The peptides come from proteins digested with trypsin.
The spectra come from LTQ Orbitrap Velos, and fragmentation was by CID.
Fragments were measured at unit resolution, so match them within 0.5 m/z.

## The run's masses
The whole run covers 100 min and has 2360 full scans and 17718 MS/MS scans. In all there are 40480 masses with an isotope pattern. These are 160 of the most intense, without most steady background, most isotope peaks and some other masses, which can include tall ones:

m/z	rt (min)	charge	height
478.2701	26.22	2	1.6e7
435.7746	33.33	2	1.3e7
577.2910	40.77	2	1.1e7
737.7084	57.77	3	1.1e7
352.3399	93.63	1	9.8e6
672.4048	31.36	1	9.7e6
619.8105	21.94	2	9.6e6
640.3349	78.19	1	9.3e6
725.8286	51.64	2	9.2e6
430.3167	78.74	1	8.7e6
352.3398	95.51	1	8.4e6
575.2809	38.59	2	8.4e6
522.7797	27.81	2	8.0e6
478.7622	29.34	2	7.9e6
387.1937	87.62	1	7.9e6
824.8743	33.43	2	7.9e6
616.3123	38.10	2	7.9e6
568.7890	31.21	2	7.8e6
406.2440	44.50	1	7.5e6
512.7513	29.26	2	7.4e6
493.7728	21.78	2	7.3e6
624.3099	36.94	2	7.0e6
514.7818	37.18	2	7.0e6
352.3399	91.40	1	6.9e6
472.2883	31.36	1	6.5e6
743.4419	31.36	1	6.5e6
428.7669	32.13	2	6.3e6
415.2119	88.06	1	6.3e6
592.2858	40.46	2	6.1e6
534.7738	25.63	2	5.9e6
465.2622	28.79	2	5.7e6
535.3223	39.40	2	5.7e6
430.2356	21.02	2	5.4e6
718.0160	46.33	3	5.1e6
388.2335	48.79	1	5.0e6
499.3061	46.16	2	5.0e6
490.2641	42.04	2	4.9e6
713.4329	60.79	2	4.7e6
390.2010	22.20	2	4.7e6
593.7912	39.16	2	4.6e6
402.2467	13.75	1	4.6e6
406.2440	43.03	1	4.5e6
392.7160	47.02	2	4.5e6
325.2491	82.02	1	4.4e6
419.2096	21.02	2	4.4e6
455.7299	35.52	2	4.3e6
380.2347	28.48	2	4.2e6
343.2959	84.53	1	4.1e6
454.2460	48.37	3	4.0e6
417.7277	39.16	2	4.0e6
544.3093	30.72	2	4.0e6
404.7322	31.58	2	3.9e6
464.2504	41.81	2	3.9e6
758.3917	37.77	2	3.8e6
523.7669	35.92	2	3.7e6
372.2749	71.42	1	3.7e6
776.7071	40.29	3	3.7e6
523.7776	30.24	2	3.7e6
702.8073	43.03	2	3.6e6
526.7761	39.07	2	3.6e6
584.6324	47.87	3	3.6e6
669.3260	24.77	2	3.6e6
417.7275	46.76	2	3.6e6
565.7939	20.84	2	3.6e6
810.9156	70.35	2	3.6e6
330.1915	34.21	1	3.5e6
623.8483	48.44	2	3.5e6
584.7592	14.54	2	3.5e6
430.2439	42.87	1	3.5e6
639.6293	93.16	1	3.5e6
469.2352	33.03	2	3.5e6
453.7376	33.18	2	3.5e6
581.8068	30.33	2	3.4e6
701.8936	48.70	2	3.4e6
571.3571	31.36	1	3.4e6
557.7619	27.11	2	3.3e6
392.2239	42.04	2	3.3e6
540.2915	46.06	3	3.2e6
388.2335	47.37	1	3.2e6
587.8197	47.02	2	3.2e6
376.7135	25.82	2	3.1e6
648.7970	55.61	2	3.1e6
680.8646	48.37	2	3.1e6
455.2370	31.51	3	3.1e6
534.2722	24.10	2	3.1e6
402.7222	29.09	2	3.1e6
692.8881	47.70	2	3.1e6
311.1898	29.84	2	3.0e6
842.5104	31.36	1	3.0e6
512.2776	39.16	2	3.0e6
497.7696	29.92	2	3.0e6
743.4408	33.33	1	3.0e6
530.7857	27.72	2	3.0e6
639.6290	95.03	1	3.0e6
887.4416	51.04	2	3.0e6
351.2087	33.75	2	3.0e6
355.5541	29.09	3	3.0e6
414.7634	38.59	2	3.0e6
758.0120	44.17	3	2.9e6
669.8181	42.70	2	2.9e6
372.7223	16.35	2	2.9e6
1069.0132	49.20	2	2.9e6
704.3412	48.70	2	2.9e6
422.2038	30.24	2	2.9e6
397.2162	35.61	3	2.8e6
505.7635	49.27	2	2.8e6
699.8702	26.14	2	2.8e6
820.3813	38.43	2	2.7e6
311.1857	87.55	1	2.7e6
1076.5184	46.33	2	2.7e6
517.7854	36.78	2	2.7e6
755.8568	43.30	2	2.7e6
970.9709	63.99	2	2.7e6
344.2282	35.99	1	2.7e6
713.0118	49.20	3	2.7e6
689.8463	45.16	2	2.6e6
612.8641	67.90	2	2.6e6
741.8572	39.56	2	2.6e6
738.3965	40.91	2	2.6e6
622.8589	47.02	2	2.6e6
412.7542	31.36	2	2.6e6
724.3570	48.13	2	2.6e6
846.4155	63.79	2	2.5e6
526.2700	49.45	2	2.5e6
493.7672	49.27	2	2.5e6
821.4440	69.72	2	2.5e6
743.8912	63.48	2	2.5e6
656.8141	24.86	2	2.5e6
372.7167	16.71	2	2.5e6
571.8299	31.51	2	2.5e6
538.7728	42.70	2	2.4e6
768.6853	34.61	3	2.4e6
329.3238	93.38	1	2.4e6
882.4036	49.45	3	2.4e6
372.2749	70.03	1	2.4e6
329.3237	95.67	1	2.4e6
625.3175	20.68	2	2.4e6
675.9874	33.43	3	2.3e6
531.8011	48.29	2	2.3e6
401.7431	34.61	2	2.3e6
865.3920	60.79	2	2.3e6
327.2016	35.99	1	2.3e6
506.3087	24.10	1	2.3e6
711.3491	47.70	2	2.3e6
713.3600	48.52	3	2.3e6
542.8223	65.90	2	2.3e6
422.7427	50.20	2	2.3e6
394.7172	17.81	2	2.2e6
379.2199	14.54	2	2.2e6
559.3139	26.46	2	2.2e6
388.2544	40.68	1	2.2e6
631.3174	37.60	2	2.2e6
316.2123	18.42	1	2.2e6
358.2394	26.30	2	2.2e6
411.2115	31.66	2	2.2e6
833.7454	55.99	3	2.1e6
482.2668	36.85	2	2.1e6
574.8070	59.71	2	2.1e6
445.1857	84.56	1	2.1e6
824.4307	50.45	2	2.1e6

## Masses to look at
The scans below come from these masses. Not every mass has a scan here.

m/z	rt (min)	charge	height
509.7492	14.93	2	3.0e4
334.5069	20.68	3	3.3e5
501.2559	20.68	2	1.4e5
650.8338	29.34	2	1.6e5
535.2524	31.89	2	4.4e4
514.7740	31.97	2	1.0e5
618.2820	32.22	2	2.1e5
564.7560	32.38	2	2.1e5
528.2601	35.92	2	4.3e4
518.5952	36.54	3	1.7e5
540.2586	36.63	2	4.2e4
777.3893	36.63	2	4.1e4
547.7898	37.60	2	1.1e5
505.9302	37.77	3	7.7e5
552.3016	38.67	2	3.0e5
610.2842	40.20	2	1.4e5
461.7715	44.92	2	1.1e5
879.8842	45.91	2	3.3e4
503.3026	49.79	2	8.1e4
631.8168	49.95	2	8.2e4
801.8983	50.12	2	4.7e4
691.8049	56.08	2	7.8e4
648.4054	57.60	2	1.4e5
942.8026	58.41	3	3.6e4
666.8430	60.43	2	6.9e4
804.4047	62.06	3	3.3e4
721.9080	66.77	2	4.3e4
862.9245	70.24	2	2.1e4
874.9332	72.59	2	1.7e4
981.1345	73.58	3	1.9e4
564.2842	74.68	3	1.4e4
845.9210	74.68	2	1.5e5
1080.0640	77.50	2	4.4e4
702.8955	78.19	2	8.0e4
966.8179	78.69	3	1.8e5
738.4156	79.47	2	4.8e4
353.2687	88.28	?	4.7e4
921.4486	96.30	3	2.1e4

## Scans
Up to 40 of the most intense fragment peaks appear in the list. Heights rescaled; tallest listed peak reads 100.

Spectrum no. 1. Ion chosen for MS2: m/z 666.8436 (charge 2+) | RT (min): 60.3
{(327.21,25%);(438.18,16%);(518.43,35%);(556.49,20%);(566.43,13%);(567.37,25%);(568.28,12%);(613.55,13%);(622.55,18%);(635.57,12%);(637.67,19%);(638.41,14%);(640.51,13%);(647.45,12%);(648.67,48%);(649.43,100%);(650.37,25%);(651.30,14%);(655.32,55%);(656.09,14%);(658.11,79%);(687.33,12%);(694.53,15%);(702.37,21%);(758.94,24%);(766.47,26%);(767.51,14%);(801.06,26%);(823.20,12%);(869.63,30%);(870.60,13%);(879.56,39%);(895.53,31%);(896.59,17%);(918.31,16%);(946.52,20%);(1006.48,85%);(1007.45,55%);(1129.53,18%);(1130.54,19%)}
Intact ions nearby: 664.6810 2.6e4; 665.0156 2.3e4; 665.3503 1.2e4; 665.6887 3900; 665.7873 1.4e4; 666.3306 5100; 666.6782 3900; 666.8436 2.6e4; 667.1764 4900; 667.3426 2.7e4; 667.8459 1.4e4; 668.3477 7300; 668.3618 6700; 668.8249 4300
Labelled peaks:
438.18: y4
567.37: y5 +E
1006.48: y9
327.21: b3 +QVV
766.47: b7
895.53: b8 +E
1129.53: b10 +SF
647.45: b6-H2O
658.11: precursor-H2O++
568.28: y5 iso1
767.51: b7 iso1
896.59: b8 iso1
1007.45: y9 iso1
Candidate peptides:
#1 QVVPQLTESFNA | medium, 75%

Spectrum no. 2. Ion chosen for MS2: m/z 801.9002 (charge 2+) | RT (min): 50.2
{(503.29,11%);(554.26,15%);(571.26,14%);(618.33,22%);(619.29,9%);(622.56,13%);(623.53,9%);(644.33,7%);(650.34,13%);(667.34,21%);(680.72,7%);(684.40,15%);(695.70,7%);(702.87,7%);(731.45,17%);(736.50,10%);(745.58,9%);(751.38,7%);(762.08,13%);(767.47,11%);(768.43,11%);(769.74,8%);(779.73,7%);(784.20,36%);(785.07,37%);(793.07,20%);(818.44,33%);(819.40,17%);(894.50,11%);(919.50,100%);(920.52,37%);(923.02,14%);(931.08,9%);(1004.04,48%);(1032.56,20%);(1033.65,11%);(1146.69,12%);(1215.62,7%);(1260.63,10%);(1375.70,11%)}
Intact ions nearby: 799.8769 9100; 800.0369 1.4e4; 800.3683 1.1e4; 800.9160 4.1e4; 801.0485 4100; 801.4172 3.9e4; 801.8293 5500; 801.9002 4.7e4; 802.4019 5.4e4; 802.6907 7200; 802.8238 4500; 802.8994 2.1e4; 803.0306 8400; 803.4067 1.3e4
Labelled peaks:
503.29: y4
618.33: y5 +D
731.45: y6 +L
818.44: y7 +S
919.50: y8 +T
1032.56: y9 +I
1146.69: y10 +N
1260.63: y11 +N
1375.70: y12 +D
745.58: y13++ +N
571.26: b5
684.40: b6 +I
1215.62: b11
736.50: y13-H2O++
554.26: b5-NH3
667.34: b6-NH3
767.47: b7-H2O
768.43: b7-NH3
793.07: precursor-H2O++
619.29: y5 iso1
819.40: y7 iso1
920.52: y8 iso1
1033.65: y9 iso1
Candidate peptides:
#1 INDNNITSLDDLQK | high, 99%

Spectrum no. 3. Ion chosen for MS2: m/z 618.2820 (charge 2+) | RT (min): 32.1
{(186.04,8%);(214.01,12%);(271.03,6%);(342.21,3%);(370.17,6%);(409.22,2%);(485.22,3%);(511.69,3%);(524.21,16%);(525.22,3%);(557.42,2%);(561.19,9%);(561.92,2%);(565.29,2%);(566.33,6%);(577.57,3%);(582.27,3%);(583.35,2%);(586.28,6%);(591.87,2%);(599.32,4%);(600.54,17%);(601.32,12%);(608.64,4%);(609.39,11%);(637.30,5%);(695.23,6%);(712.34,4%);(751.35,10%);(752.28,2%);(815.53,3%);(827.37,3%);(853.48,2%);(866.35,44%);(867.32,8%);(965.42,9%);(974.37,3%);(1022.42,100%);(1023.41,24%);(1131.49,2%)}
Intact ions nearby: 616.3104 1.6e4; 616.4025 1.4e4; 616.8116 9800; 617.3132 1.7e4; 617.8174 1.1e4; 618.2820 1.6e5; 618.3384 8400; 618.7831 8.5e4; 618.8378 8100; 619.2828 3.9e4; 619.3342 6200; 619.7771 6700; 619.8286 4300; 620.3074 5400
Labelled peaks:
409.22: y3 +M(ox)DK
524.21: y4 +D
637.30: y5 +I
751.35: y6 +N
866.35: y7 +D
965.42: y8 +V
1022.42: y9 +G
511.69: y9++
561.19: y10++ +V
214.01: b2 +NV
271.03: b3 +G
370.17: b4 +V
485.22: b5 +D
599.32: b6 +N
712.34: b7 +I
827.37: b8 +D
974.37: b9 +M(ox)
582.27: b6-NH3
695.23: b7-NH3
186.04: a2
342.21: a4
609.39: precursor-H2O++
525.22: y4 iso1
752.28: y6 iso1
867.32: y7 iso1
1023.41: y9 iso1
Candidate peptides:
#1 NVGVDNIDM(ox)DK | high, 99%

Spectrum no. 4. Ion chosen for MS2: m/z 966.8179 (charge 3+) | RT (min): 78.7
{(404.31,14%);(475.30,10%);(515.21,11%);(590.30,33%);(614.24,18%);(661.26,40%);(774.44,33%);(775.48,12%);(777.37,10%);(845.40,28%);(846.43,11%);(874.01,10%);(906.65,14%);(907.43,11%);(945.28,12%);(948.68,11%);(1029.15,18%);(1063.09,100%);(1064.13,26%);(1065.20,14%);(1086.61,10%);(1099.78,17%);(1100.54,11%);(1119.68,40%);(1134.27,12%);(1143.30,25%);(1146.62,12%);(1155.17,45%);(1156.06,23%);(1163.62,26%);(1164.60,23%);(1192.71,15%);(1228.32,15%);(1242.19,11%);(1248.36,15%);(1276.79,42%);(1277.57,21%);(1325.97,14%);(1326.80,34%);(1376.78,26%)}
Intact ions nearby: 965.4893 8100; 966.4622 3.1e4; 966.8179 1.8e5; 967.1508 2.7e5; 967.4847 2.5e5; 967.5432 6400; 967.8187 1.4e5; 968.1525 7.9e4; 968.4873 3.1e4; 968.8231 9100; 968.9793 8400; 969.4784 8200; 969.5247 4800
Labelled peaks:
404.31: y4
475.30: y5 +A
590.30: y6 +D
661.26: y7 +A
774.44: y8 +L
845.40: y9 +A
1086.61: y11 +LQ
1143.30: y21++
1192.71: y22++ +V
1242.19: y23++ +V
515.21: b6
614.24: b7 +V
777.37: b8 +Y
1146.62: b11 +QQL
1063.09: b20++
1119.68: b21++ +L
1155.17: b22++ +A
1248.36: b24++ +DA
1276.79: b25++ +G
1325.97: b26++ +V
1376.78: b27++ +T
1134.27: y21-H2O++
775.48: y8 iso1
846.43: y9 iso1
Candidate peptides:
#1 GSDGVVVYQQLDYTADTLQALADAGVTK | fairly high, 90%

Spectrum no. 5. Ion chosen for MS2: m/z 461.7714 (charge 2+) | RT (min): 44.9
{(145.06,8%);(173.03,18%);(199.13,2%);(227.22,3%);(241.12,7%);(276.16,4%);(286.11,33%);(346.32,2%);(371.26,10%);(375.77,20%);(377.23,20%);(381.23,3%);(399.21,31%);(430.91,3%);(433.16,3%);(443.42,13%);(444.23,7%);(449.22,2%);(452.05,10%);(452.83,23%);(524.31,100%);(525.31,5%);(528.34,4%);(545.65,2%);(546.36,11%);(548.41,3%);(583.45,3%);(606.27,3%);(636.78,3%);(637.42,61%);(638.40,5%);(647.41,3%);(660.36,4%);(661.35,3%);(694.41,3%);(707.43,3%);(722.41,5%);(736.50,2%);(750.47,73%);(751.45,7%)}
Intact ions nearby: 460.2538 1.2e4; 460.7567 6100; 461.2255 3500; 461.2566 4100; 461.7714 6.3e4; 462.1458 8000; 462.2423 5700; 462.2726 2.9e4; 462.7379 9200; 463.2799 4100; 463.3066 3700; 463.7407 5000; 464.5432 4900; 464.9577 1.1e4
Labelled peaks:
276.16: y2 +TR
377.23: y3 +T
524.31: y4 +F
637.42: y5 +L
750.47: y6 +L
375.77: y6++
173.03: b2 +TA
286.11: b3 +L
399.21: b4 +L
546.36: b5 +F
647.41: b6 +T
381.23: b4-H2O
528.34: b5-H2O
145.06: a2
371.26: a4
452.83: precursor-H2O++
525.31: y4 iso1
638.40: y5 iso1
751.45: y6 iso1
Candidate peptides:
#1 TALLFTTR | high, 99%

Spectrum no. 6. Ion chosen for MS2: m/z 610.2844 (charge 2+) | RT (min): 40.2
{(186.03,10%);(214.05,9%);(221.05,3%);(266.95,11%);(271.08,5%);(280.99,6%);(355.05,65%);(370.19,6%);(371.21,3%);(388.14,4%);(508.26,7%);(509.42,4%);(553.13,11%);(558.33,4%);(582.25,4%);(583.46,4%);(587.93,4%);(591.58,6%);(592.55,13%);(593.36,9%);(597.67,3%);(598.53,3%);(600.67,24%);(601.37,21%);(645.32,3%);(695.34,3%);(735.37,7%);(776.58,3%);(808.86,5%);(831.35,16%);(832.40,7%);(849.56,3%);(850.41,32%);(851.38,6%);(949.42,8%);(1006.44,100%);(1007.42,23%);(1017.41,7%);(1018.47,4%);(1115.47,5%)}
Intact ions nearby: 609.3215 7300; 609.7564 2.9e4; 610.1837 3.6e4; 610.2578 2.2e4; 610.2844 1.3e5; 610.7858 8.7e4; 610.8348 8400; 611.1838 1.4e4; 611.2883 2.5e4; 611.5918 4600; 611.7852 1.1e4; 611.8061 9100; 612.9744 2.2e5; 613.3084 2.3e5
Relative to scan 3, this peptide measures about 16.00 Da lighter. Shared peaks include scan 3's b2, b3 and b4. Shifted by that mass: scan 3's y4 to 508.26, y6 to 735.37, y7 to 850.41, y8 to 949.42, y9 to 1006.44.
Labelled peaks:
508.26: y4
735.37: y6 +NI
850.41: y7 +D
949.42: y8 +V
1006.44: y9 +G
553.13: y10++ +V
214.05: b2 +NV
271.08: b3 +G
370.19: b4 +V
582.25: b6-NH3
695.34: b7-NH3
186.03: a2
601.37: precursor-H2O++
851.38: y7 iso1
1007.42: y9 iso1
Candidate peptides:
#1 NVGVDNIDMDK | high, 99%

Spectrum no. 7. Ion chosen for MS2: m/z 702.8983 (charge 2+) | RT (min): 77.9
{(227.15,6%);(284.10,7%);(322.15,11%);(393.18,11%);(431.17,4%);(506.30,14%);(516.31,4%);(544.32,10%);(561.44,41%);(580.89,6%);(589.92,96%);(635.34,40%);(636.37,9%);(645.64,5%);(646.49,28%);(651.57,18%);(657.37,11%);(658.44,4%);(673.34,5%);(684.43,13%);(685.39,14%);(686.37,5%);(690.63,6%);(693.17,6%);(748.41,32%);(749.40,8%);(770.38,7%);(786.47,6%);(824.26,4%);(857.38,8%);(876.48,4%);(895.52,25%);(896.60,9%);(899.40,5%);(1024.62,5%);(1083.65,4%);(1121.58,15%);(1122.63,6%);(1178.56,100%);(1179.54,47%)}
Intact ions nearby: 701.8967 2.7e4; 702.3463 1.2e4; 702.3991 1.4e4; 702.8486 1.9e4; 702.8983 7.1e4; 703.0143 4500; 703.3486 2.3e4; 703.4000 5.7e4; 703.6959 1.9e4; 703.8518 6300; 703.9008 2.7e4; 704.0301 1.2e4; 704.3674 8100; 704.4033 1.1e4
Labelled peaks:
322.15: y2 +FR
393.18: y3 +A
506.30: y4 +L
635.34: y5 +E
748.41: y6 +I
895.52: y7 +F
1024.62: y8 +E
1121.58: y9 +P
561.44: y9++
1178.56: y10 +G
589.92: y10++
646.49: y11++ +I
227.15: b2 +II
284.10: b3 +G
657.37: b6 +PEF
770.38: b7 +I
899.40: b8 +E
1083.65: b10 +LA
580.89: y10-H2O++
636.37: y5 iso1
658.44: b6 iso1
749.40: y6 iso1
896.60: y7 iso1
1122.63: y9 iso1
1179.54: y10 iso1
Candidate peptides:
#1 IIGPEFIELAFR | high, 99%

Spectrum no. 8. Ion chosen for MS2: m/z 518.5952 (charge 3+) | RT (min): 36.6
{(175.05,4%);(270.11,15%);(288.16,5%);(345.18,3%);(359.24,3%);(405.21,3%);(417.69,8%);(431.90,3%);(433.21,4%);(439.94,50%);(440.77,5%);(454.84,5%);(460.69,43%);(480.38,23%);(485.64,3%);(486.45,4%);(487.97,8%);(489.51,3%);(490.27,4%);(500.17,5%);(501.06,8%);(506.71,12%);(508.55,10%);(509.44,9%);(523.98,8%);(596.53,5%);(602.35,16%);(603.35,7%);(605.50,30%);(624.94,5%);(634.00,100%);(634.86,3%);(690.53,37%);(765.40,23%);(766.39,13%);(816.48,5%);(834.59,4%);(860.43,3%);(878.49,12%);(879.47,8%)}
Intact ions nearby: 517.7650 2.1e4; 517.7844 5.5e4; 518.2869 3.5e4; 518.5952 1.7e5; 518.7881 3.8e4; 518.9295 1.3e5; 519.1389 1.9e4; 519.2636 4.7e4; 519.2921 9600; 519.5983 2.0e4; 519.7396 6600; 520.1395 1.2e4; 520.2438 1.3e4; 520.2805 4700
Labelled peaks:
431.90: y8++
480.38: y9++ +P
523.98: y10++ +S
605.50: y11++ +Y
634.00: y12++ +G
690.53: y13++ +L
460.69: y13+++
175.05: b2 +SS
288.16: b3 +L
345.18: b4 +G
270.11: b3-H2O
490.27: b5-H2O
Candidate peptides:
#1 SSLGYSPSNVHVIGH | fairly high, 90%

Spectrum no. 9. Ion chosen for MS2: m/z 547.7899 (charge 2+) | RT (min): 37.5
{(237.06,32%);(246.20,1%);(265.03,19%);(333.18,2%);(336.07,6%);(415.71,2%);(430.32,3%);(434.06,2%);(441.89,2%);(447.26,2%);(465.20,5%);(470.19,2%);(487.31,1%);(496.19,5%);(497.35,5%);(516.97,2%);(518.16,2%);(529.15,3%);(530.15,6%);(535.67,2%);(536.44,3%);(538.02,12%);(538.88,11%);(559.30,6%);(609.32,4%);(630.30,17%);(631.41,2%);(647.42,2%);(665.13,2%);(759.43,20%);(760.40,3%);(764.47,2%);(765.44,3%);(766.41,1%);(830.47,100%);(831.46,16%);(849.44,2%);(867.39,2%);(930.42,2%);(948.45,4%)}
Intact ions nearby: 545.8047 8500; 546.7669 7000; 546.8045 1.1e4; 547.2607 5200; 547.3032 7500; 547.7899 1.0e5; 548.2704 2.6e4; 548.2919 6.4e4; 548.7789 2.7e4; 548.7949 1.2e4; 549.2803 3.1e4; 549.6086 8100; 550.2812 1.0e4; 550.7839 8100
Labelled peaks:
246.20: y2 +VK
430.32: y4 +AL
559.30: y5 +E
630.30: y6 +A
759.43: y7 +E
830.47: y8 +A
265.03: b2 +TY
336.07: b3 +A
465.20: b4 +E
849.44: b8
948.45: b9 +V
518.16: b5-H2O
930.42: b9-H2O
237.06: a2
631.41: y6 iso1
760.40: y7 iso1
831.46: y8 iso1
Candidate peptides:
#1 TYAEAEALVK | high, 99%

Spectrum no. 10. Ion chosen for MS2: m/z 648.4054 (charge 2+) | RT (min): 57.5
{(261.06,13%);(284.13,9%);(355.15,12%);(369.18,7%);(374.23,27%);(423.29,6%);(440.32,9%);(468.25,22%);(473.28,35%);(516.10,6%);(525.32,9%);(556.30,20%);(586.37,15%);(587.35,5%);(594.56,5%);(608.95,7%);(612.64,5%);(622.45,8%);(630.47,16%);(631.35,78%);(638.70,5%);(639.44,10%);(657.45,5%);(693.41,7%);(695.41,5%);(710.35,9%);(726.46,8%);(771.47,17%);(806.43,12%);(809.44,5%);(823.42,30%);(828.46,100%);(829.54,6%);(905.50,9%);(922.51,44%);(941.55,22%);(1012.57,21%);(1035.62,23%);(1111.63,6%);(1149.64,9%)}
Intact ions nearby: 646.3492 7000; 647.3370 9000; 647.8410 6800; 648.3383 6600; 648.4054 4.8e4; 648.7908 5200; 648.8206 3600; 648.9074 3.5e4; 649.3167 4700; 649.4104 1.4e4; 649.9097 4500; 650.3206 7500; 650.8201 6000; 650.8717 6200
Labelled peaks:
261.06: y2 +NK
374.23: y3 +I
473.28: y4 +V
586.37: y5 +L
657.45: y6 +A
771.47: y7 +N
828.46: y8 +G
941.55: y9 +L
1012.57: y10 +A
1111.63: y11 +V
556.30: y11++
284.13: b3 +ALV
355.15: b4 +A
468.25: b5 +L
525.32: b6 +G
710.35: b8 +NA
823.42: b9 +L
922.51: b10 +V
1035.62: b11 +I
1149.64: b12 +N
693.41: b8-NH3
806.43: b9-NH3
905.50: b10-NH3
440.32: a5
587.35: y5 iso1
829.54: y8 iso1
Candidate peptides:
#1 ALVALGNALVINK | high, 99%

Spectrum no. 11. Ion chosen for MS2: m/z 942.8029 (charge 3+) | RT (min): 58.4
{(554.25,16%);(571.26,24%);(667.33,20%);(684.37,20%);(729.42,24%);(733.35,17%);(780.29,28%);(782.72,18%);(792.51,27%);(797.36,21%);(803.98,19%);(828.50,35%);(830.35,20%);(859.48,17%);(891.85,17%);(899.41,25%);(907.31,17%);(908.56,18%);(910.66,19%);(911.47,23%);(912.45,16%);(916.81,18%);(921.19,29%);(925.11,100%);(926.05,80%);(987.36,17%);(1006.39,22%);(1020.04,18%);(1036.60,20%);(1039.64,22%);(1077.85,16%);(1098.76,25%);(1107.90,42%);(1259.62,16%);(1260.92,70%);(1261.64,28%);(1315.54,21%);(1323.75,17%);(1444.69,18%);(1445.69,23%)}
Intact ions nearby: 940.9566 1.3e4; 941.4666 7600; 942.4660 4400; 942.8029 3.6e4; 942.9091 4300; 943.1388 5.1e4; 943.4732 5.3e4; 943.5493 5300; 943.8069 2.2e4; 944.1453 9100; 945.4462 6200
Labelled peaks: no ion series assigned
Candidate peptides: unknown

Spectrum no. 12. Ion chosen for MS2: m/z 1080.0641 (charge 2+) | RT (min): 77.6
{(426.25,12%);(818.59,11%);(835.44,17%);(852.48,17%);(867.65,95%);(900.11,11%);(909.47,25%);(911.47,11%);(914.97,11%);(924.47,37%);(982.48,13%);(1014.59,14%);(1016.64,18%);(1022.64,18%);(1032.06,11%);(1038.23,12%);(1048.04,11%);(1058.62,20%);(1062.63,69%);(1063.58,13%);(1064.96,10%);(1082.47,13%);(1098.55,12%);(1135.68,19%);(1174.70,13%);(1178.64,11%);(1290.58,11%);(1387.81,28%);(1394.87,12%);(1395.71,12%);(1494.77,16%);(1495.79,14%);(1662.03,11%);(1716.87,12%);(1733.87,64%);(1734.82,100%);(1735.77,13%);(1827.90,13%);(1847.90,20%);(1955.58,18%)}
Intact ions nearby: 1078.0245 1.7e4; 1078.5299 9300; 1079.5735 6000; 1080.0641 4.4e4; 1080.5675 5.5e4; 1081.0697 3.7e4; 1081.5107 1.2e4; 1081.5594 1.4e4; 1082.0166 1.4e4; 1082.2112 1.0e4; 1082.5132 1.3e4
Labelled peaks:
1063.58: y10
1178.64: y11 +D
1394.87: y13 +SE
1733.87: y16 +PEL
867.65: y16++
924.47: y17++ +I
426.25: b4
852.48: b8
1494.77: b14
1827.90: b17 +GYL
1290.58: y12-NH3
1716.87: y16-NH3
914.97: y17-H2O++
835.44: y8 or b8-NH3
1395.71: y13 iso1
1495.79: b14 iso1
Candidate peptides:
#1 NVVIPELSEDLDGLGYLQGK | high, 99%

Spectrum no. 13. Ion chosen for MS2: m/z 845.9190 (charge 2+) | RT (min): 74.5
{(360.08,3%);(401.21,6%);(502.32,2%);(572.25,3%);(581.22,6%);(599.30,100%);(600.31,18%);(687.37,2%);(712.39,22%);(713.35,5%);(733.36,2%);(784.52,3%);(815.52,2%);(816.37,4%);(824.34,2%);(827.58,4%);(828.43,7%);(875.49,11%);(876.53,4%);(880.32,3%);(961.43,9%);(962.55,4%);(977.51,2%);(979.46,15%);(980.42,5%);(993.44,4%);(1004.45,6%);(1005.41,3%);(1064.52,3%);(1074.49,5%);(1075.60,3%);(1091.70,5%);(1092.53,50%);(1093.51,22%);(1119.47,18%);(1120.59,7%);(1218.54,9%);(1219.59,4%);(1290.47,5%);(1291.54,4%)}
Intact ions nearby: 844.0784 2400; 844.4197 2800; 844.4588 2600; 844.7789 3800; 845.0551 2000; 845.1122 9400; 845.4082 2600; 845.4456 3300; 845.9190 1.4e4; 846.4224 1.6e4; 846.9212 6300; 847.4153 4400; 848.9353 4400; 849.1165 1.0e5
Labelled peaks:
401.21: y3 +PER
502.32: y4 +T
599.30: y5 +P
712.39: y6 +I
875.49: y7 +Y
1004.45: y8 +E
1119.47: y9 +D
1218.54: y10 +V
360.08: b3 +LMD
572.25: b5 +IV
687.37: b6 +D
816.37: b7 +E
979.46: b8 +Y
1092.53: b9 +I
581.22: y5-H2O
961.43: b8-H2O
1074.49: b9-H2O
1064.52: a9
600.31: y5 iso1
713.35: y6 iso1
876.53: y7 iso1
962.55: b8-H2O iso1
980.42: b8 iso1
1005.41: y8 iso1
1075.60: b9-H2O iso1
1093.51: b9 iso1
1120.59: y9 iso1
1219.59: y10 iso1
Candidate peptides:
#1 LMDIVDEYIPTPER | high, 99%

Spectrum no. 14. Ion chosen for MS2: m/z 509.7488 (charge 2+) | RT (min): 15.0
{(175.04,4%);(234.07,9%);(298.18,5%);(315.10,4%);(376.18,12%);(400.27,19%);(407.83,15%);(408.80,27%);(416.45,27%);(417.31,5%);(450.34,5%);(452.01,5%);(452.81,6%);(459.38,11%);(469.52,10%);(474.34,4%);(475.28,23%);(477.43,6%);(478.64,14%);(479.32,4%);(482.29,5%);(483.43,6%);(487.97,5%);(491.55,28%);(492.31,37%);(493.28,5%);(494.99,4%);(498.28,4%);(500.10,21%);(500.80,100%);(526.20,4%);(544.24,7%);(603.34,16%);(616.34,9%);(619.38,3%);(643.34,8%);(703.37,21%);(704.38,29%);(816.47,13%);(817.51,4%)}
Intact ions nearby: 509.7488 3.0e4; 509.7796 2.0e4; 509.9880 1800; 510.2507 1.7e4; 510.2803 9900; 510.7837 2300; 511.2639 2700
Labelled peaks:
175.04: y1 +R
376.18: y3 +NS
475.28: y4 +V
603.34: y5 +Q
704.38: y6 +T
315.10: b3 +DAQ
544.24: b5 +TQ
643.34: b6 +V
407.83: y7-H2O++
298.18: b3-NH3
526.20: b5-H2O
500.80: precursor-H2O++
Candidate peptides:
#1 DAQTQVNSR | high, 99%

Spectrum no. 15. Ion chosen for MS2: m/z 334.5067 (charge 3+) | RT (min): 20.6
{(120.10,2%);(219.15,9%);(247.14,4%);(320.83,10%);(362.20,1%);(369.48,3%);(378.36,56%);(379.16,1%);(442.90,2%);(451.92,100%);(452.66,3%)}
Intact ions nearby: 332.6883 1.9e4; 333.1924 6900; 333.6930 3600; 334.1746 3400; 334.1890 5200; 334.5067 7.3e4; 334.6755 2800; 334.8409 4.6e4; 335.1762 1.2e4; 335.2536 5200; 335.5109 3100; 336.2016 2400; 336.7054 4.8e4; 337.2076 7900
Labelled peaks:
320.83: y5++
378.36: y6++ +D
451.92: y7++ +F
247.14: b2 +VF
362.20: b3 +D
442.90: y7-H2O++
219.15: a2
120.10: imm. F
Candidate peptides:
#1 VFDSSYKR | fairly high, 90%

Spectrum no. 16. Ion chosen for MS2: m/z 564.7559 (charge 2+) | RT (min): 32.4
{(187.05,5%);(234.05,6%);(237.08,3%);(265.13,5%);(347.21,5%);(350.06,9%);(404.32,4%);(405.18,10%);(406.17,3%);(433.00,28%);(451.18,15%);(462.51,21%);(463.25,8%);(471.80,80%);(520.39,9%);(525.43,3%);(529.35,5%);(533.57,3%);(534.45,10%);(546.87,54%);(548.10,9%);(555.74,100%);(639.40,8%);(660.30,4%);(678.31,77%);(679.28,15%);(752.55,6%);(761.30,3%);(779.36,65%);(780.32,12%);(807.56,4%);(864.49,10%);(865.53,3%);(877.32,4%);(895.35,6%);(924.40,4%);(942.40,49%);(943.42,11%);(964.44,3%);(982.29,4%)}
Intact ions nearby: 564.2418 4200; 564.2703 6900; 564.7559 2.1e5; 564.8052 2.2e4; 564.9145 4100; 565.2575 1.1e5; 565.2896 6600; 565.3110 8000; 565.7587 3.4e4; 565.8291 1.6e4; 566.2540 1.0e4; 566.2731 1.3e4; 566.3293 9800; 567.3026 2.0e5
Labelled peaks:
234.05: y2 +SK
347.21: y3 +L
678.31: y6 +DTD
779.36: y7 +T
942.40: y8 +Y
471.80: y8++
529.35: y9++ +D
187.05: b2 +AD
350.06: b3 +Y
451.18: b4 +T
895.35: b8
982.29: b9 +S
660.30: y6-H2O
761.30: y7-H2O
924.40: y8-H2O
520.39: y9-H2O++
877.32: b8-H2O
964.44: b9-H2O
555.74: precursor-H2O++
679.28: y6 iso1
780.32: y7 iso1
943.42: y8 iso1
Candidate peptides:
#1 ADYTDTDLSK | high, 99%

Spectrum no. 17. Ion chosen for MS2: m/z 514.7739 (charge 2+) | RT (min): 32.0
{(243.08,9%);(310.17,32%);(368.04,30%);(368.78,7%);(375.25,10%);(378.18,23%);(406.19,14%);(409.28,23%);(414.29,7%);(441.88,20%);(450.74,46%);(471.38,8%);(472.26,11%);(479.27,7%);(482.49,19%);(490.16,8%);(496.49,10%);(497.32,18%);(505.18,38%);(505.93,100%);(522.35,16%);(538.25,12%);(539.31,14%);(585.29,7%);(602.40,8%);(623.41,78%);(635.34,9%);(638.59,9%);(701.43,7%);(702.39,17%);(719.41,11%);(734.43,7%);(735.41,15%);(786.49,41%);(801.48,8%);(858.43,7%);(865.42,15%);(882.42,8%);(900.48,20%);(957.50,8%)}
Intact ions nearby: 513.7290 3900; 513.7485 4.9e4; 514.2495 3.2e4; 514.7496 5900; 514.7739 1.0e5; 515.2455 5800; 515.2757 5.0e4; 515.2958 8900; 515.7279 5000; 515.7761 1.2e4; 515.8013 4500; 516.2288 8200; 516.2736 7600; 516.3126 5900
Labelled peaks:
310.17: y2 +YK
409.28: y3 +V
522.35: y4 +I
623.41: y5 +T
786.49: y6 +Y
900.48: y7 +N
450.74: y7++
957.50: y8 +G
243.08: b3 +AGN
406.19: b4 +Y
719.41: b7 +TIV
882.42: b8 +Y
490.16: b5-NH3
602.40: b6-H2O
701.43: b7-H2O
702.39: b7-NH3
865.42: b8-NH3
378.18: a4
505.93: precursor-H2O++
Candidate peptides:
#1 AGNYTIVYK | high, 99%

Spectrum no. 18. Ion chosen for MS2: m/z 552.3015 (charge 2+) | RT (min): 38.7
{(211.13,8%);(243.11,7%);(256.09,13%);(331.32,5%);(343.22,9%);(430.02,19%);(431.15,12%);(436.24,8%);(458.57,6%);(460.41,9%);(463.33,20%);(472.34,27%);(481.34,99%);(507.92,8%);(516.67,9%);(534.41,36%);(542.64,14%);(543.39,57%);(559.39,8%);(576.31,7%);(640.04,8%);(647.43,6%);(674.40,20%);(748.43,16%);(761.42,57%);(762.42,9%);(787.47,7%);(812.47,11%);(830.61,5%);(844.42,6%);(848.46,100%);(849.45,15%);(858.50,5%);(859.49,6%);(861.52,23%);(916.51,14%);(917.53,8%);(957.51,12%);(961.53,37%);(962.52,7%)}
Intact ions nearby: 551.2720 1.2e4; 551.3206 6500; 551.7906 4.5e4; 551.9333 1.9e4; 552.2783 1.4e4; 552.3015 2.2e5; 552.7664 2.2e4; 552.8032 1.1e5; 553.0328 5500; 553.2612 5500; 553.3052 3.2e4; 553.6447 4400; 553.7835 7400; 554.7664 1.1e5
Labelled peaks:
331.32: y3 +ALK
460.41: y4 +E
559.39: y5 +V
674.40: y6 +D
761.42: y7 +S
848.46: y8 +S
961.53: y9 +L
481.34: y9++
256.09: b3 +AAL
343.22: b4 +S
844.42: b9
957.51: b10 +L
243.11: y2-NH3
472.34: y9-H2O++
507.92: y10-H2O++
543.39: precursor-H2O++
762.42: y7 iso1
849.45: y8 iso1
962.52: y9 iso1
Candidate peptides:
#1 AALSSDVEALK | high, 99%

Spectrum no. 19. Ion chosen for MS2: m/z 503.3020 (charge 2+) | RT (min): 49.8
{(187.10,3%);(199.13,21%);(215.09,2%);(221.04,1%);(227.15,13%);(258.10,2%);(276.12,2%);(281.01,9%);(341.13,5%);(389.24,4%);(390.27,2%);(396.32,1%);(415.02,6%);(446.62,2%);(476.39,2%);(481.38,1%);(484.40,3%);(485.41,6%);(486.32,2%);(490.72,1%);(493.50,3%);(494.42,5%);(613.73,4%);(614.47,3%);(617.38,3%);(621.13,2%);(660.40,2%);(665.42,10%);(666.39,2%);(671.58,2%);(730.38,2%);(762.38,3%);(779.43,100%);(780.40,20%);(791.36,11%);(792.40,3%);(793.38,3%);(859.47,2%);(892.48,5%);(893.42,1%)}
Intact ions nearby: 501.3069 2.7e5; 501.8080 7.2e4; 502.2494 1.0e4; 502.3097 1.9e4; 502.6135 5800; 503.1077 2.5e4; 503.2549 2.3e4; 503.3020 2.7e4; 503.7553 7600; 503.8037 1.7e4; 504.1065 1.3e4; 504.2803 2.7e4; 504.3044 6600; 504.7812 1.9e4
Labelled peaks:
276.12: y2 +EK
389.24: y3 +L
665.42: y5 +YL
779.43: y6 +N
892.48: y7 +I
227.15: b2 +LI
341.13: b3 +N
617.38: b5 +YL
859.47: b7 +LE
484.40: y4-H2O
485.41: y4-NH3
762.38: y6-NH3
199.13: a2
494.42: precursor-H2O++
666.39: y5 iso1
780.40: y6 iso1
893.42: y7 iso1
Candidate peptides:
#1 LINYLLEK | fairly high, 90%

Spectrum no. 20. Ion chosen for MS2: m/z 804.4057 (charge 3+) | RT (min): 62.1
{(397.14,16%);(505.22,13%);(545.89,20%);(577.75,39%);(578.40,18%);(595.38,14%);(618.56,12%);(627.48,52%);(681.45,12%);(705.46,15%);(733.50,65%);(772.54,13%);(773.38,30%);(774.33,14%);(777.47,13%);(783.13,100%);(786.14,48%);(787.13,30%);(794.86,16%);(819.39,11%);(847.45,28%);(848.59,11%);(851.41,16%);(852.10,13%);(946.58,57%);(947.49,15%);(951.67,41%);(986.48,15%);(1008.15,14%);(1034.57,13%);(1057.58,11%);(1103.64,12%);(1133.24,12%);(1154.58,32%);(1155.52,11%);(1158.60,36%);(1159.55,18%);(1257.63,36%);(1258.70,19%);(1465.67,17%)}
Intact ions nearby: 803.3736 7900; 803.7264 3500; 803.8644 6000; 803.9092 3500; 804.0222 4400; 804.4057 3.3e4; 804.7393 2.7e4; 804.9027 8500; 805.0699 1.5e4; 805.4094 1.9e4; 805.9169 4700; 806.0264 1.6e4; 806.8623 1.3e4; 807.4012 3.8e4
Labelled peaks:
773.38: y6
986.48: y8 +NV
1154.58: y10 +PA
577.75: y10++
627.48: y11++ +V
1465.67: y13 +PD
733.50: y13++
783.13: y14++ +V
851.41: y15++ +H
951.67: y17++ +SL
1008.15: y18++ +I
397.14: b4
847.45: b8
946.58: b9 +V
1158.60: b11 +PD
1257.63: b12 +V
1133.24: b21++
618.56: y11-H2O++
1057.58: y9 or y19++
774.33: y6 iso1
848.59: b8 iso1
947.49: b9 iso1
1155.52: y10 iso1
1159.55: b11 iso1
1258.70: b12 iso1
Candidate peptides:
#1 (pyro)-QADVISLHVPDVPANVHM(ox)INDK | high, 99%

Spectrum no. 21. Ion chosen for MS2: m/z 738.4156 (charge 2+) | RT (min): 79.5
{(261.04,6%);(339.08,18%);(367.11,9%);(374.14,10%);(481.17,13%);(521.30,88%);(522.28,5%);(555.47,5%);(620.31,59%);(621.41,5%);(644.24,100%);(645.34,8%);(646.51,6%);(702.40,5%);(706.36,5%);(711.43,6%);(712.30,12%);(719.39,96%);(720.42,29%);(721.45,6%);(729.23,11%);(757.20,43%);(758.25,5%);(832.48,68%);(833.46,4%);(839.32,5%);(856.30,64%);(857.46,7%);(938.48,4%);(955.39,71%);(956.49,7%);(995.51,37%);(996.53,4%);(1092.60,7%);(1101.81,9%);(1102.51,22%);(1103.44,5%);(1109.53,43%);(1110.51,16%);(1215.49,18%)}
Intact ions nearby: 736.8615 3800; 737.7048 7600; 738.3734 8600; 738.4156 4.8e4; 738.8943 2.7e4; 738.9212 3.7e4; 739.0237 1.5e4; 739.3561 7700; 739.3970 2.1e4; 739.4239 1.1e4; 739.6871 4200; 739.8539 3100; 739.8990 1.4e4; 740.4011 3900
Labelled peaks:
261.04: y2 +NK
374.14: y3 +L
521.30: y4 +F
620.31: y5 +V
719.39: y6 +V
832.48: y7 +I
995.51: y8 +Y
1109.53: y9 +N
555.47: y9++
367.11: b4
481.17: b5 +N
644.24: b6 +Y
757.20: b7 +I
856.30: b8 +V
955.39: b9 +V
1102.51: b10 +F
1215.49: b11 +L
702.40: y6-NH3
1092.60: y9-NH3
839.32: b8-NH3
938.48: b9-NH3
339.08: a4
729.23: precursor-H2O++
522.28: y4 iso1
621.41: y5 iso1
645.34: b6 iso1
720.42: y6 iso1
758.25: b7 iso1
833.46: y7 iso1
857.46: b8 iso1
956.49: b9 iso1
996.53: y8 iso1
1103.44: b10 iso1
1110.51: y9 iso1
Candidate peptides:
#1 (pyro)-QVGVNYIVVFLNK | high, 99%

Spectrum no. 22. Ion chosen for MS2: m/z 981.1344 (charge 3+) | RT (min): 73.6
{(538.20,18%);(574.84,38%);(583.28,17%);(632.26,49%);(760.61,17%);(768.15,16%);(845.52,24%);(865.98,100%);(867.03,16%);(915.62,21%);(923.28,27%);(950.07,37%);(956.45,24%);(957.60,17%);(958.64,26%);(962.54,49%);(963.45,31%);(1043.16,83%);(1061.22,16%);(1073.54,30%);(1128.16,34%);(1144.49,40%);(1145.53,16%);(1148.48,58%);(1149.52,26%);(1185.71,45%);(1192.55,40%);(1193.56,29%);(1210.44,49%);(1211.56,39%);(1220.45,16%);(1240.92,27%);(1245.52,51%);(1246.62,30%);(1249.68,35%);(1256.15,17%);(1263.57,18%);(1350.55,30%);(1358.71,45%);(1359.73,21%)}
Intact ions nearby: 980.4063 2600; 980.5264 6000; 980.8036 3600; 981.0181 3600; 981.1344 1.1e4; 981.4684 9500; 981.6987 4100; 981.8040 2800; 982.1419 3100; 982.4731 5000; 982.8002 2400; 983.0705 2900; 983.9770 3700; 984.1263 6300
Labelled peaks:
538.20: y4
923.28: y8
1148.48: y10 +PQ
574.84: y10++
1263.57: y11 +D
632.26: y11++
1350.55: y12 +S
768.15: y14++ +IA
865.98: y16++ +PV
915.62: y17++ +V
1061.22: y19++ +YQ
1220.45: y22++ +N(deam)GF
1256.15: y23++ +A
1210.44: b12
760.61: b15++ +PVI
1149.52: y10 iso1
1211.56: b12 iso1
Candidate peptides:
#1 AATVSAN(deam)GFYQVPVIASDPQNDGVEFDK with an M+1 precursor | fairly high, 85%
#2 AATVSANGFYQ(deam)VPVIASDPQNDGVEFDK with an M+1 precursor | very low, 5%

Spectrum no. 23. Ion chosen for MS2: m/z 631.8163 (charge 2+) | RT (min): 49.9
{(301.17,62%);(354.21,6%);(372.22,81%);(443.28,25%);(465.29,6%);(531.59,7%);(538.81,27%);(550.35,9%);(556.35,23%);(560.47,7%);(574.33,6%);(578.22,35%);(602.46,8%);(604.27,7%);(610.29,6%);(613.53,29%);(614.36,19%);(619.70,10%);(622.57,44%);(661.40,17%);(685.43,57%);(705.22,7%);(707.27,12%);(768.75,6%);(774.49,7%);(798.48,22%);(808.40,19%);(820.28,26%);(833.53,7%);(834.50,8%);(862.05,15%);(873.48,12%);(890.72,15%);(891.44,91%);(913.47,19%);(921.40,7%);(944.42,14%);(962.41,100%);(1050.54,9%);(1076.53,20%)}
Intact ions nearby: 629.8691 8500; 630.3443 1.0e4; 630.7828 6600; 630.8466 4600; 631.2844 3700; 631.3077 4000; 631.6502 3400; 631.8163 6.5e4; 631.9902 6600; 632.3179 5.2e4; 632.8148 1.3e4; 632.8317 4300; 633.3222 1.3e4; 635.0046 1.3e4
Labelled peaks:
301.17: y3 +PGK
372.22: y4 +A
443.28: y5 +A
556.35: y6 +L
685.43: y7 +E
798.48: y8 +I
913.47: y9 +D
1076.53: y10 +Y
538.81: y10++
465.29: b4
578.22: b5 +I
707.27: b6 +E
820.28: b7 +L
891.44: b8 +A
962.41: b9 +A
354.21: y4-H2O
944.42: b9-H2O
622.57: precursor-H2O++
Candidate peptides:
#1 GEYDIELAAPGK | high, 99%

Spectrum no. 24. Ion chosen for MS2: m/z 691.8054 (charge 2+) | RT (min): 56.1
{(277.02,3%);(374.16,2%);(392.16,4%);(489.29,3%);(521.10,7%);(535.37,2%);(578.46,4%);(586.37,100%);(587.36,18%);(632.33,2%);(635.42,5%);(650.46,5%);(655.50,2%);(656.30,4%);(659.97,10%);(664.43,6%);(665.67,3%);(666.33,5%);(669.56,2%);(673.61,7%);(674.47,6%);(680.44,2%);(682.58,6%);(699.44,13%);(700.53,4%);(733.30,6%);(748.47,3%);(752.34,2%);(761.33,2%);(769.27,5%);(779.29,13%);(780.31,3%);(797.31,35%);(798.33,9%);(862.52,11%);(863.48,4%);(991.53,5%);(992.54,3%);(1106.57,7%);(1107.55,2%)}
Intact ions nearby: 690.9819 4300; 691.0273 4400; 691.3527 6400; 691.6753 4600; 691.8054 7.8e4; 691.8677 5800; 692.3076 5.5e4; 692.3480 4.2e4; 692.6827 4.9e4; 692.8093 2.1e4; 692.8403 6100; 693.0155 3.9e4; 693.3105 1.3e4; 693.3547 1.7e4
Labelled peaks:
489.29: y3 +WQR
586.37: y4 +P
699.44: y5 +L
862.52: y6 +Y
991.53: y7 +E
1106.57: y8 +D
277.02: b2 +M(ox)E
392.16: b3 +D
521.10: b4 +E
797.31: b6 +YL
374.16: b3-H2O
666.33: b5-H2O
779.29: b6-H2O
656.30: a5
587.36: y4 iso1
700.53: y5 iso1
780.31: b6-H2O iso1
798.33: b6 iso1
863.48: y6 iso1
992.54: y7 iso1
1107.55: y8 iso1
Candidate peptides:
#1 M(ox)EDEYLPWQR | high, 99%

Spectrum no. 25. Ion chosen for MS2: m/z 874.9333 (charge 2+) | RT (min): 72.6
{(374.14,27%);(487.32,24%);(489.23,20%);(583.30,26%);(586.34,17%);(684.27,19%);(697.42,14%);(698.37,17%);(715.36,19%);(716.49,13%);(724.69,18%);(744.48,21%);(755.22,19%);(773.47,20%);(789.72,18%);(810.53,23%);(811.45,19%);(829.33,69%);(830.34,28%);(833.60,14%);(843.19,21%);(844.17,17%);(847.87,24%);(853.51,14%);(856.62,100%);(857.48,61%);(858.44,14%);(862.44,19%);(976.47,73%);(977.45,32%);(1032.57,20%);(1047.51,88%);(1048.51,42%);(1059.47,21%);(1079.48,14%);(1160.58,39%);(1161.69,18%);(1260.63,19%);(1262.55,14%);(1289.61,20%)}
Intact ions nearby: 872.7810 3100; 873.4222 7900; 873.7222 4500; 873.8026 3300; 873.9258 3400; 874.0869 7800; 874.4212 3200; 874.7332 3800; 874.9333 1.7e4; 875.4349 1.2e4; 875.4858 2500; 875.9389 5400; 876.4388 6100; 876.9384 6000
Labelled peaks:
374.14: y3 +AQR
487.32: y4 +L
586.34: y5 +V
715.36: y6 +E
829.33: y7 +N
976.47: y8 +F
489.23: y8++
1047.51: y9 +A
1160.58: y10 +L
1289.61: y11 +E
1262.55: b11
697.42: y6-H2O
698.37: y6-NH3
744.48: y13-H2O++
684.27: b6-H2O
755.22: b7-H2O
830.34: y7 iso1
977.45: y8 iso1
1048.51: y9 iso1
1161.69: y10 iso1
Candidate peptides:
#1 WGTDELAFNEVLAQR | high, 99%

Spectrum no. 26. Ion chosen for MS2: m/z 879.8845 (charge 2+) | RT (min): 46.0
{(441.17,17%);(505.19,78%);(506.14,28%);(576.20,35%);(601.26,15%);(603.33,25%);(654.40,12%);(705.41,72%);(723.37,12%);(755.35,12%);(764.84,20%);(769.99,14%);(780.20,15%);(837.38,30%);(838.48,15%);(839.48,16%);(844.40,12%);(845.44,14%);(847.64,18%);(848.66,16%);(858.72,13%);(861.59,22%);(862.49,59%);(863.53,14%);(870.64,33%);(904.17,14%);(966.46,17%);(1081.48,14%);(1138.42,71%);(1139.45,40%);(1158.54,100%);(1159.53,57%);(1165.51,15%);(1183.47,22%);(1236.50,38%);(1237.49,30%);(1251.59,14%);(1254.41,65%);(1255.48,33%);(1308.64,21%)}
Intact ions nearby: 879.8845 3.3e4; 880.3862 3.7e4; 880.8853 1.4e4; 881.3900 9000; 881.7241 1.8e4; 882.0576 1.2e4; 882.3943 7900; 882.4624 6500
Labelled peaks:
505.19: y4
576.20: y5 +A
723.37: y6 +F
780.20: y7 +G
837.38: y8 +G
966.46: y9 +E
1081.48: y10 +D
1138.42: y11 +G
1251.59: y12 +L
1308.64: y13 +G
705.41: y14++ +T
769.99: y15++ +E
1183.47: b12
1254.41: b13 +A
603.33: b6-H2O
1165.51: b12-H2O
1236.50: b13-H2O
870.64: precursor-H2O++
506.14: y4 iso1
838.48: y8 iso1
1139.45: y11 iso1
1237.49: b13-H2O iso1
1255.48: b13 iso1
Candidate peptides:
#1 GYETGLGDEGGFAPNM(ox)K | high, 98%

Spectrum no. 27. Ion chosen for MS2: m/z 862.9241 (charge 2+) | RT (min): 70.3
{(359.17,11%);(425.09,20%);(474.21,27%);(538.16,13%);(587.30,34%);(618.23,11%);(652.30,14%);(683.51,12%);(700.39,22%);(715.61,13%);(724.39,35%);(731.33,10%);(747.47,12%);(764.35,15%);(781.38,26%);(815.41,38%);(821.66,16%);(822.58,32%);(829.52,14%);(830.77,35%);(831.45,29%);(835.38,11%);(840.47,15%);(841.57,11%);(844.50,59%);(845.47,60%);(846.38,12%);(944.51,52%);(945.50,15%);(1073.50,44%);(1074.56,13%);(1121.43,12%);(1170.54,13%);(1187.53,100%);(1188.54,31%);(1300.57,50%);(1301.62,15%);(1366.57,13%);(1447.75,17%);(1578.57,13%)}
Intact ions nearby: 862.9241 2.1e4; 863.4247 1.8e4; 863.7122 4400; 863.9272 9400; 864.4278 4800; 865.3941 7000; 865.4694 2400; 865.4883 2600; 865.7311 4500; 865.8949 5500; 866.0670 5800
Labelled peaks:
359.17: y3 +IVK
474.21: y4 +D
587.30: y5 +L
700.39: y6 +I
815.41: y7 +D
944.51: y8 +E
1073.50: y9 +E
1187.53: y10 +N
1300.57: y11 +L
1447.75: y12 +M(ox)
724.39: y12++
425.09: b3 +YNM(ox)
538.16: b4 +L
652.30: b5 +N
1366.57: b11
1578.57: b13 +IV
1170.54: y10-NH3
764.35: b6-NH3
1121.43: b9-NH3
781.38: b6 or y13++
945.50: y8 iso1
1074.56: y9 iso1
1188.54: y10 iso1
1301.62: y11 iso1
Candidate peptides:
#1 YNM(ox)LNEEDILDIVK | high, 99%

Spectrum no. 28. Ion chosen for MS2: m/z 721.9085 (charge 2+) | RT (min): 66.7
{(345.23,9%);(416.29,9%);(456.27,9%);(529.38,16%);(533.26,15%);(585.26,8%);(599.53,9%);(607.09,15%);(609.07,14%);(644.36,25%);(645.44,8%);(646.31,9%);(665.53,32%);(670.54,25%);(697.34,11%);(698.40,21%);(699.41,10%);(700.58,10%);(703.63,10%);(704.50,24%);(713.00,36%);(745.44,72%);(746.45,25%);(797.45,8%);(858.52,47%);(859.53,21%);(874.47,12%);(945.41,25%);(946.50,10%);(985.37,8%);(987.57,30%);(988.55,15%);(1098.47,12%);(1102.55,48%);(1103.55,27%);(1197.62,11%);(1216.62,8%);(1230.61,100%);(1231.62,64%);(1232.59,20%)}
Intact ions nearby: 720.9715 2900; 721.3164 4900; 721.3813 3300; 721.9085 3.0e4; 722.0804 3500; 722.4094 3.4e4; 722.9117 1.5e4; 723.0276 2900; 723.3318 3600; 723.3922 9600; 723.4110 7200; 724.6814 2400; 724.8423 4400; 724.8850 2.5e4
Labelled peaks:
533.26: y5
646.31: y6 +I
745.44: y7 +V
874.47: y8 +E
945.41: y9 +A
1216.62: y12 +TGI
609.07: y12++
665.53: y13++ +L
698.40: b7
797.45: b8 +V
713.00: precursor-H2O++
699.41: b7 iso1
746.45: y7 iso1
946.50: y9 iso1
Candidate peptides:
#1 ILTGIAEVIGEAEK | high, 99%

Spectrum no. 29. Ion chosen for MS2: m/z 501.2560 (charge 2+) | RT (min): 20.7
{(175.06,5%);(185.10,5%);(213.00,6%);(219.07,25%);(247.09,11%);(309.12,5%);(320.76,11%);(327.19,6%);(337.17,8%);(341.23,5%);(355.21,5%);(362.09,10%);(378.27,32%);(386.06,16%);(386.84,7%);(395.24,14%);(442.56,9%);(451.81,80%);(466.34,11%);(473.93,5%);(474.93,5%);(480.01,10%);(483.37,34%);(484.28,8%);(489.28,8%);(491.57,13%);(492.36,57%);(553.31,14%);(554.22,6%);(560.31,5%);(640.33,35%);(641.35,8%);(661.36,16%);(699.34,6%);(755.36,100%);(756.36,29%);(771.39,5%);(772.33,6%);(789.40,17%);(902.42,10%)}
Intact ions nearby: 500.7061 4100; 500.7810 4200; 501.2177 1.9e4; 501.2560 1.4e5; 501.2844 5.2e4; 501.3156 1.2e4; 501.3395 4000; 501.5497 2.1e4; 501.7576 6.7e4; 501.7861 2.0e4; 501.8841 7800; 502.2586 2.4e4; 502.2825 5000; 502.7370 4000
Same neutral mass as scan 15, at another charge and at about the same time. The peaks in common include that scan's b2, b3, y5++, y6++ and y7++.
Labelled peaks:
175.06: y1 +R
466.34: y3 +YK
553.31: y4 +S
640.33: y5 +S
320.76: y5++
755.36: y6 +D
378.27: y6++
902.42: y7 +F
451.81: y7++
247.09: b2 +VF
362.09: b3 +D
699.34: b6 +SSY
219.07: a2
492.36: precursor-H2O++
554.22: y4 iso1
641.35: y5 iso1
756.36: y6 iso1
Candidate peptides:
#1 VFDSSYKR | high, 99%

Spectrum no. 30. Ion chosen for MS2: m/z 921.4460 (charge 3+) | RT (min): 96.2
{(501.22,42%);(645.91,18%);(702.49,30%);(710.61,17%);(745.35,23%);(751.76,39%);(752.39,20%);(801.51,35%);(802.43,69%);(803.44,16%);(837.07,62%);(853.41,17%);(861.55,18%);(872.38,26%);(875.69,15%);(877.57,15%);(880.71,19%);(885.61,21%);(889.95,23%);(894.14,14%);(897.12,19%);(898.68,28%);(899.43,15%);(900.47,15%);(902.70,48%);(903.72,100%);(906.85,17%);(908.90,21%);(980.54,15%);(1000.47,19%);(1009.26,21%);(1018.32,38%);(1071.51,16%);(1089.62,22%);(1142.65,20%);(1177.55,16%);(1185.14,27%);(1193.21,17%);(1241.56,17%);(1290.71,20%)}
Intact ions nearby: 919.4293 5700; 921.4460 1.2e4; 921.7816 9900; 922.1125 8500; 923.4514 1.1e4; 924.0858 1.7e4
Labelled peaks:
501.22: y4
1089.62: y10
1177.55: b12
1290.71: b13 +I
645.91: b13++
702.49: b14++ +L
751.76: b15++ +V
801.51: b16++ +V
837.07: b17++ +A
880.71: b18++ +S
1142.65: y11-H2O
Candidate peptides:
#1 NM(ox)ITGAAQMDGAILVVASTDGPMPQTR with an M+1 precursor | low, 60%

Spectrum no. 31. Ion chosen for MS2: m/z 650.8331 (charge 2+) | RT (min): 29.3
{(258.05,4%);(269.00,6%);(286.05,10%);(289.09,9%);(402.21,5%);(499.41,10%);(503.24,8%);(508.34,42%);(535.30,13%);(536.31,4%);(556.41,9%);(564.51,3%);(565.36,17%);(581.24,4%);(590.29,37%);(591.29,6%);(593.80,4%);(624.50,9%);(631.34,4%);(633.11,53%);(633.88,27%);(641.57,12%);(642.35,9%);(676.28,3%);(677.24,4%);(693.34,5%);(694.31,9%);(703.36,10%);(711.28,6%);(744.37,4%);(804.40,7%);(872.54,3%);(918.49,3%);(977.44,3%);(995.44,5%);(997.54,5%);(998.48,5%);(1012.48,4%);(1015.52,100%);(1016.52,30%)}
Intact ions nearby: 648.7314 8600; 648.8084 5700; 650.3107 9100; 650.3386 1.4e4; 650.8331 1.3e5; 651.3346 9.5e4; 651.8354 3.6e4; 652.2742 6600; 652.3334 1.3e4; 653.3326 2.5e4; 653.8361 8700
Labelled peaks:
289.09: y3 +GGR
402.21: y4 +I
503.24: y5 +T
590.29: y6 +S
703.36: y7 +L
804.40: y8 +T
918.49: y9 +N
1015.52: y10 +P
508.34: y10++
565.36: y11++ +N
593.80: y12++ +G
286.05: b3 +NGN
711.28: b7
1012.48: b10 +STI
997.54: y10-H2O
499.41: y10-H2O++
556.41: y11-H2O++
269.00: b3-NH3
581.24: b6-NH3
693.34: b7-H2O
694.31: b7-NH3
995.44: b10-NH3
258.05: a3
641.57: precursor-H2O++
591.29: y6 iso1
1016.52: y10 iso1
Candidate peptides:
#1 NGNPNTLSTIGGR | high, 99%

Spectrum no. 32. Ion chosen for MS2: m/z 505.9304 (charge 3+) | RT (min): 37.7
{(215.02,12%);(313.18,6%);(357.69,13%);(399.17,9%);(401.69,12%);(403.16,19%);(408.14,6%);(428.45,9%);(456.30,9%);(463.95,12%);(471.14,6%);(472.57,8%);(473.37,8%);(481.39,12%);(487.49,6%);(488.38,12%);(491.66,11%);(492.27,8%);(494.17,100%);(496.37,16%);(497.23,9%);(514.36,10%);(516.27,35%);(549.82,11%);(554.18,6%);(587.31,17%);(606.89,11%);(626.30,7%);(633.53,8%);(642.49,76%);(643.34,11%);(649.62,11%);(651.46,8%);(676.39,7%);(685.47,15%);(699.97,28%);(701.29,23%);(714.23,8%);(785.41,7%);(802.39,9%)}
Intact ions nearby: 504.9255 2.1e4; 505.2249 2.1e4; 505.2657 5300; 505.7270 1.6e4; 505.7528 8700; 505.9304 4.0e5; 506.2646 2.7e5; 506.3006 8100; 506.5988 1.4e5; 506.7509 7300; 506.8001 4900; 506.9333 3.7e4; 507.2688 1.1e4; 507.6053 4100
Labelled peaks:
802.39: y6
401.69: y6++
651.46: y12++
215.02: b2 +(ac)-GD
714.23: b8
357.69: b8++
685.47: b13++
785.41: y6-NH3
492.27: y9-H2O++
642.49: y12-H2O++
554.18: b6-H2O
626.30: b7-NH3
313.18: b7-H2O++
676.39: b13-H2O++
Candidate peptides:
#1 (ac)-GDRGSGAAKPIWMK | low, 60%

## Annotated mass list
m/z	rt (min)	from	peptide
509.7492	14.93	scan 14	DAQTQVNSR
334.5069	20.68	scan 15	VFDSSYKR
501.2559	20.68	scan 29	VFDSSYKR
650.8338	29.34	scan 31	NGNPNTLSTIGGR
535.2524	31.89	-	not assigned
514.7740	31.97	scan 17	AGNYTIVYK
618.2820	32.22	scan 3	NVGVDNIDM(ox)DK
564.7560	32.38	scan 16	ADYTDTDLSK
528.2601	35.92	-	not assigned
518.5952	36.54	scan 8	SSLGYSPSNVHVIGH
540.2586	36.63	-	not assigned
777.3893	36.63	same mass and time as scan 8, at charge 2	SSLGYSPSNVHVIGH
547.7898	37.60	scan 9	TYAEAEALVK
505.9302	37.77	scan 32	(ac)-GDRGSGAAKPIWMK (uncertain)
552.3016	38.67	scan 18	AALSSDVEALK
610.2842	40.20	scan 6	NVGVDNIDMDK
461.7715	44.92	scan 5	TALLFTTR
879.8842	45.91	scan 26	GYETGLGDEGGFAPNM(ox)K
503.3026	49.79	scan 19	LINYLLEK
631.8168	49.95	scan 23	GEYDIELAAPGK
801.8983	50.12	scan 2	INDNNITSLDDLQK
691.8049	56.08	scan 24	M(ox)EDEYLPWQR
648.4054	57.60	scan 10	ALVALGNALVINK
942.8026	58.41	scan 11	not assigned
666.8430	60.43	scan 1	QVVPQLTESFNA (uncertain)
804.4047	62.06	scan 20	(pyro)-QADVISLHVPDVPANVHM(ox)INDK
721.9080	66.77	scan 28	ILTGIAEVIGEAEK
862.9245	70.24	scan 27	YNM(ox)LNEEDILDIVK
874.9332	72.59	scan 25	WGTDELAFNEVLAQR
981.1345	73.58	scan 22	AATVSAN(deam)GFYQVPVIASDPQNDGVEFDK with an M+1 precursor
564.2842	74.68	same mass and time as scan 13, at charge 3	LMDIVDEYIPTPER
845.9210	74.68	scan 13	LMDIVDEYIPTPER
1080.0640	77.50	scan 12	NVVIPELSEDLDGLGYLQGK
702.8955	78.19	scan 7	IIGPEFIELAFR
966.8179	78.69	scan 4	GSDGVVVYQQLDYTADTLQALADAGVTK
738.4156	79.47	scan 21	(pyro)-QVGVNYIVVFLNK
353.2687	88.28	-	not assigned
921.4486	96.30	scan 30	NM(ox)ITGAAQMDGAILVVASTDGPMPQTR with an M+1 precursor (uncertain)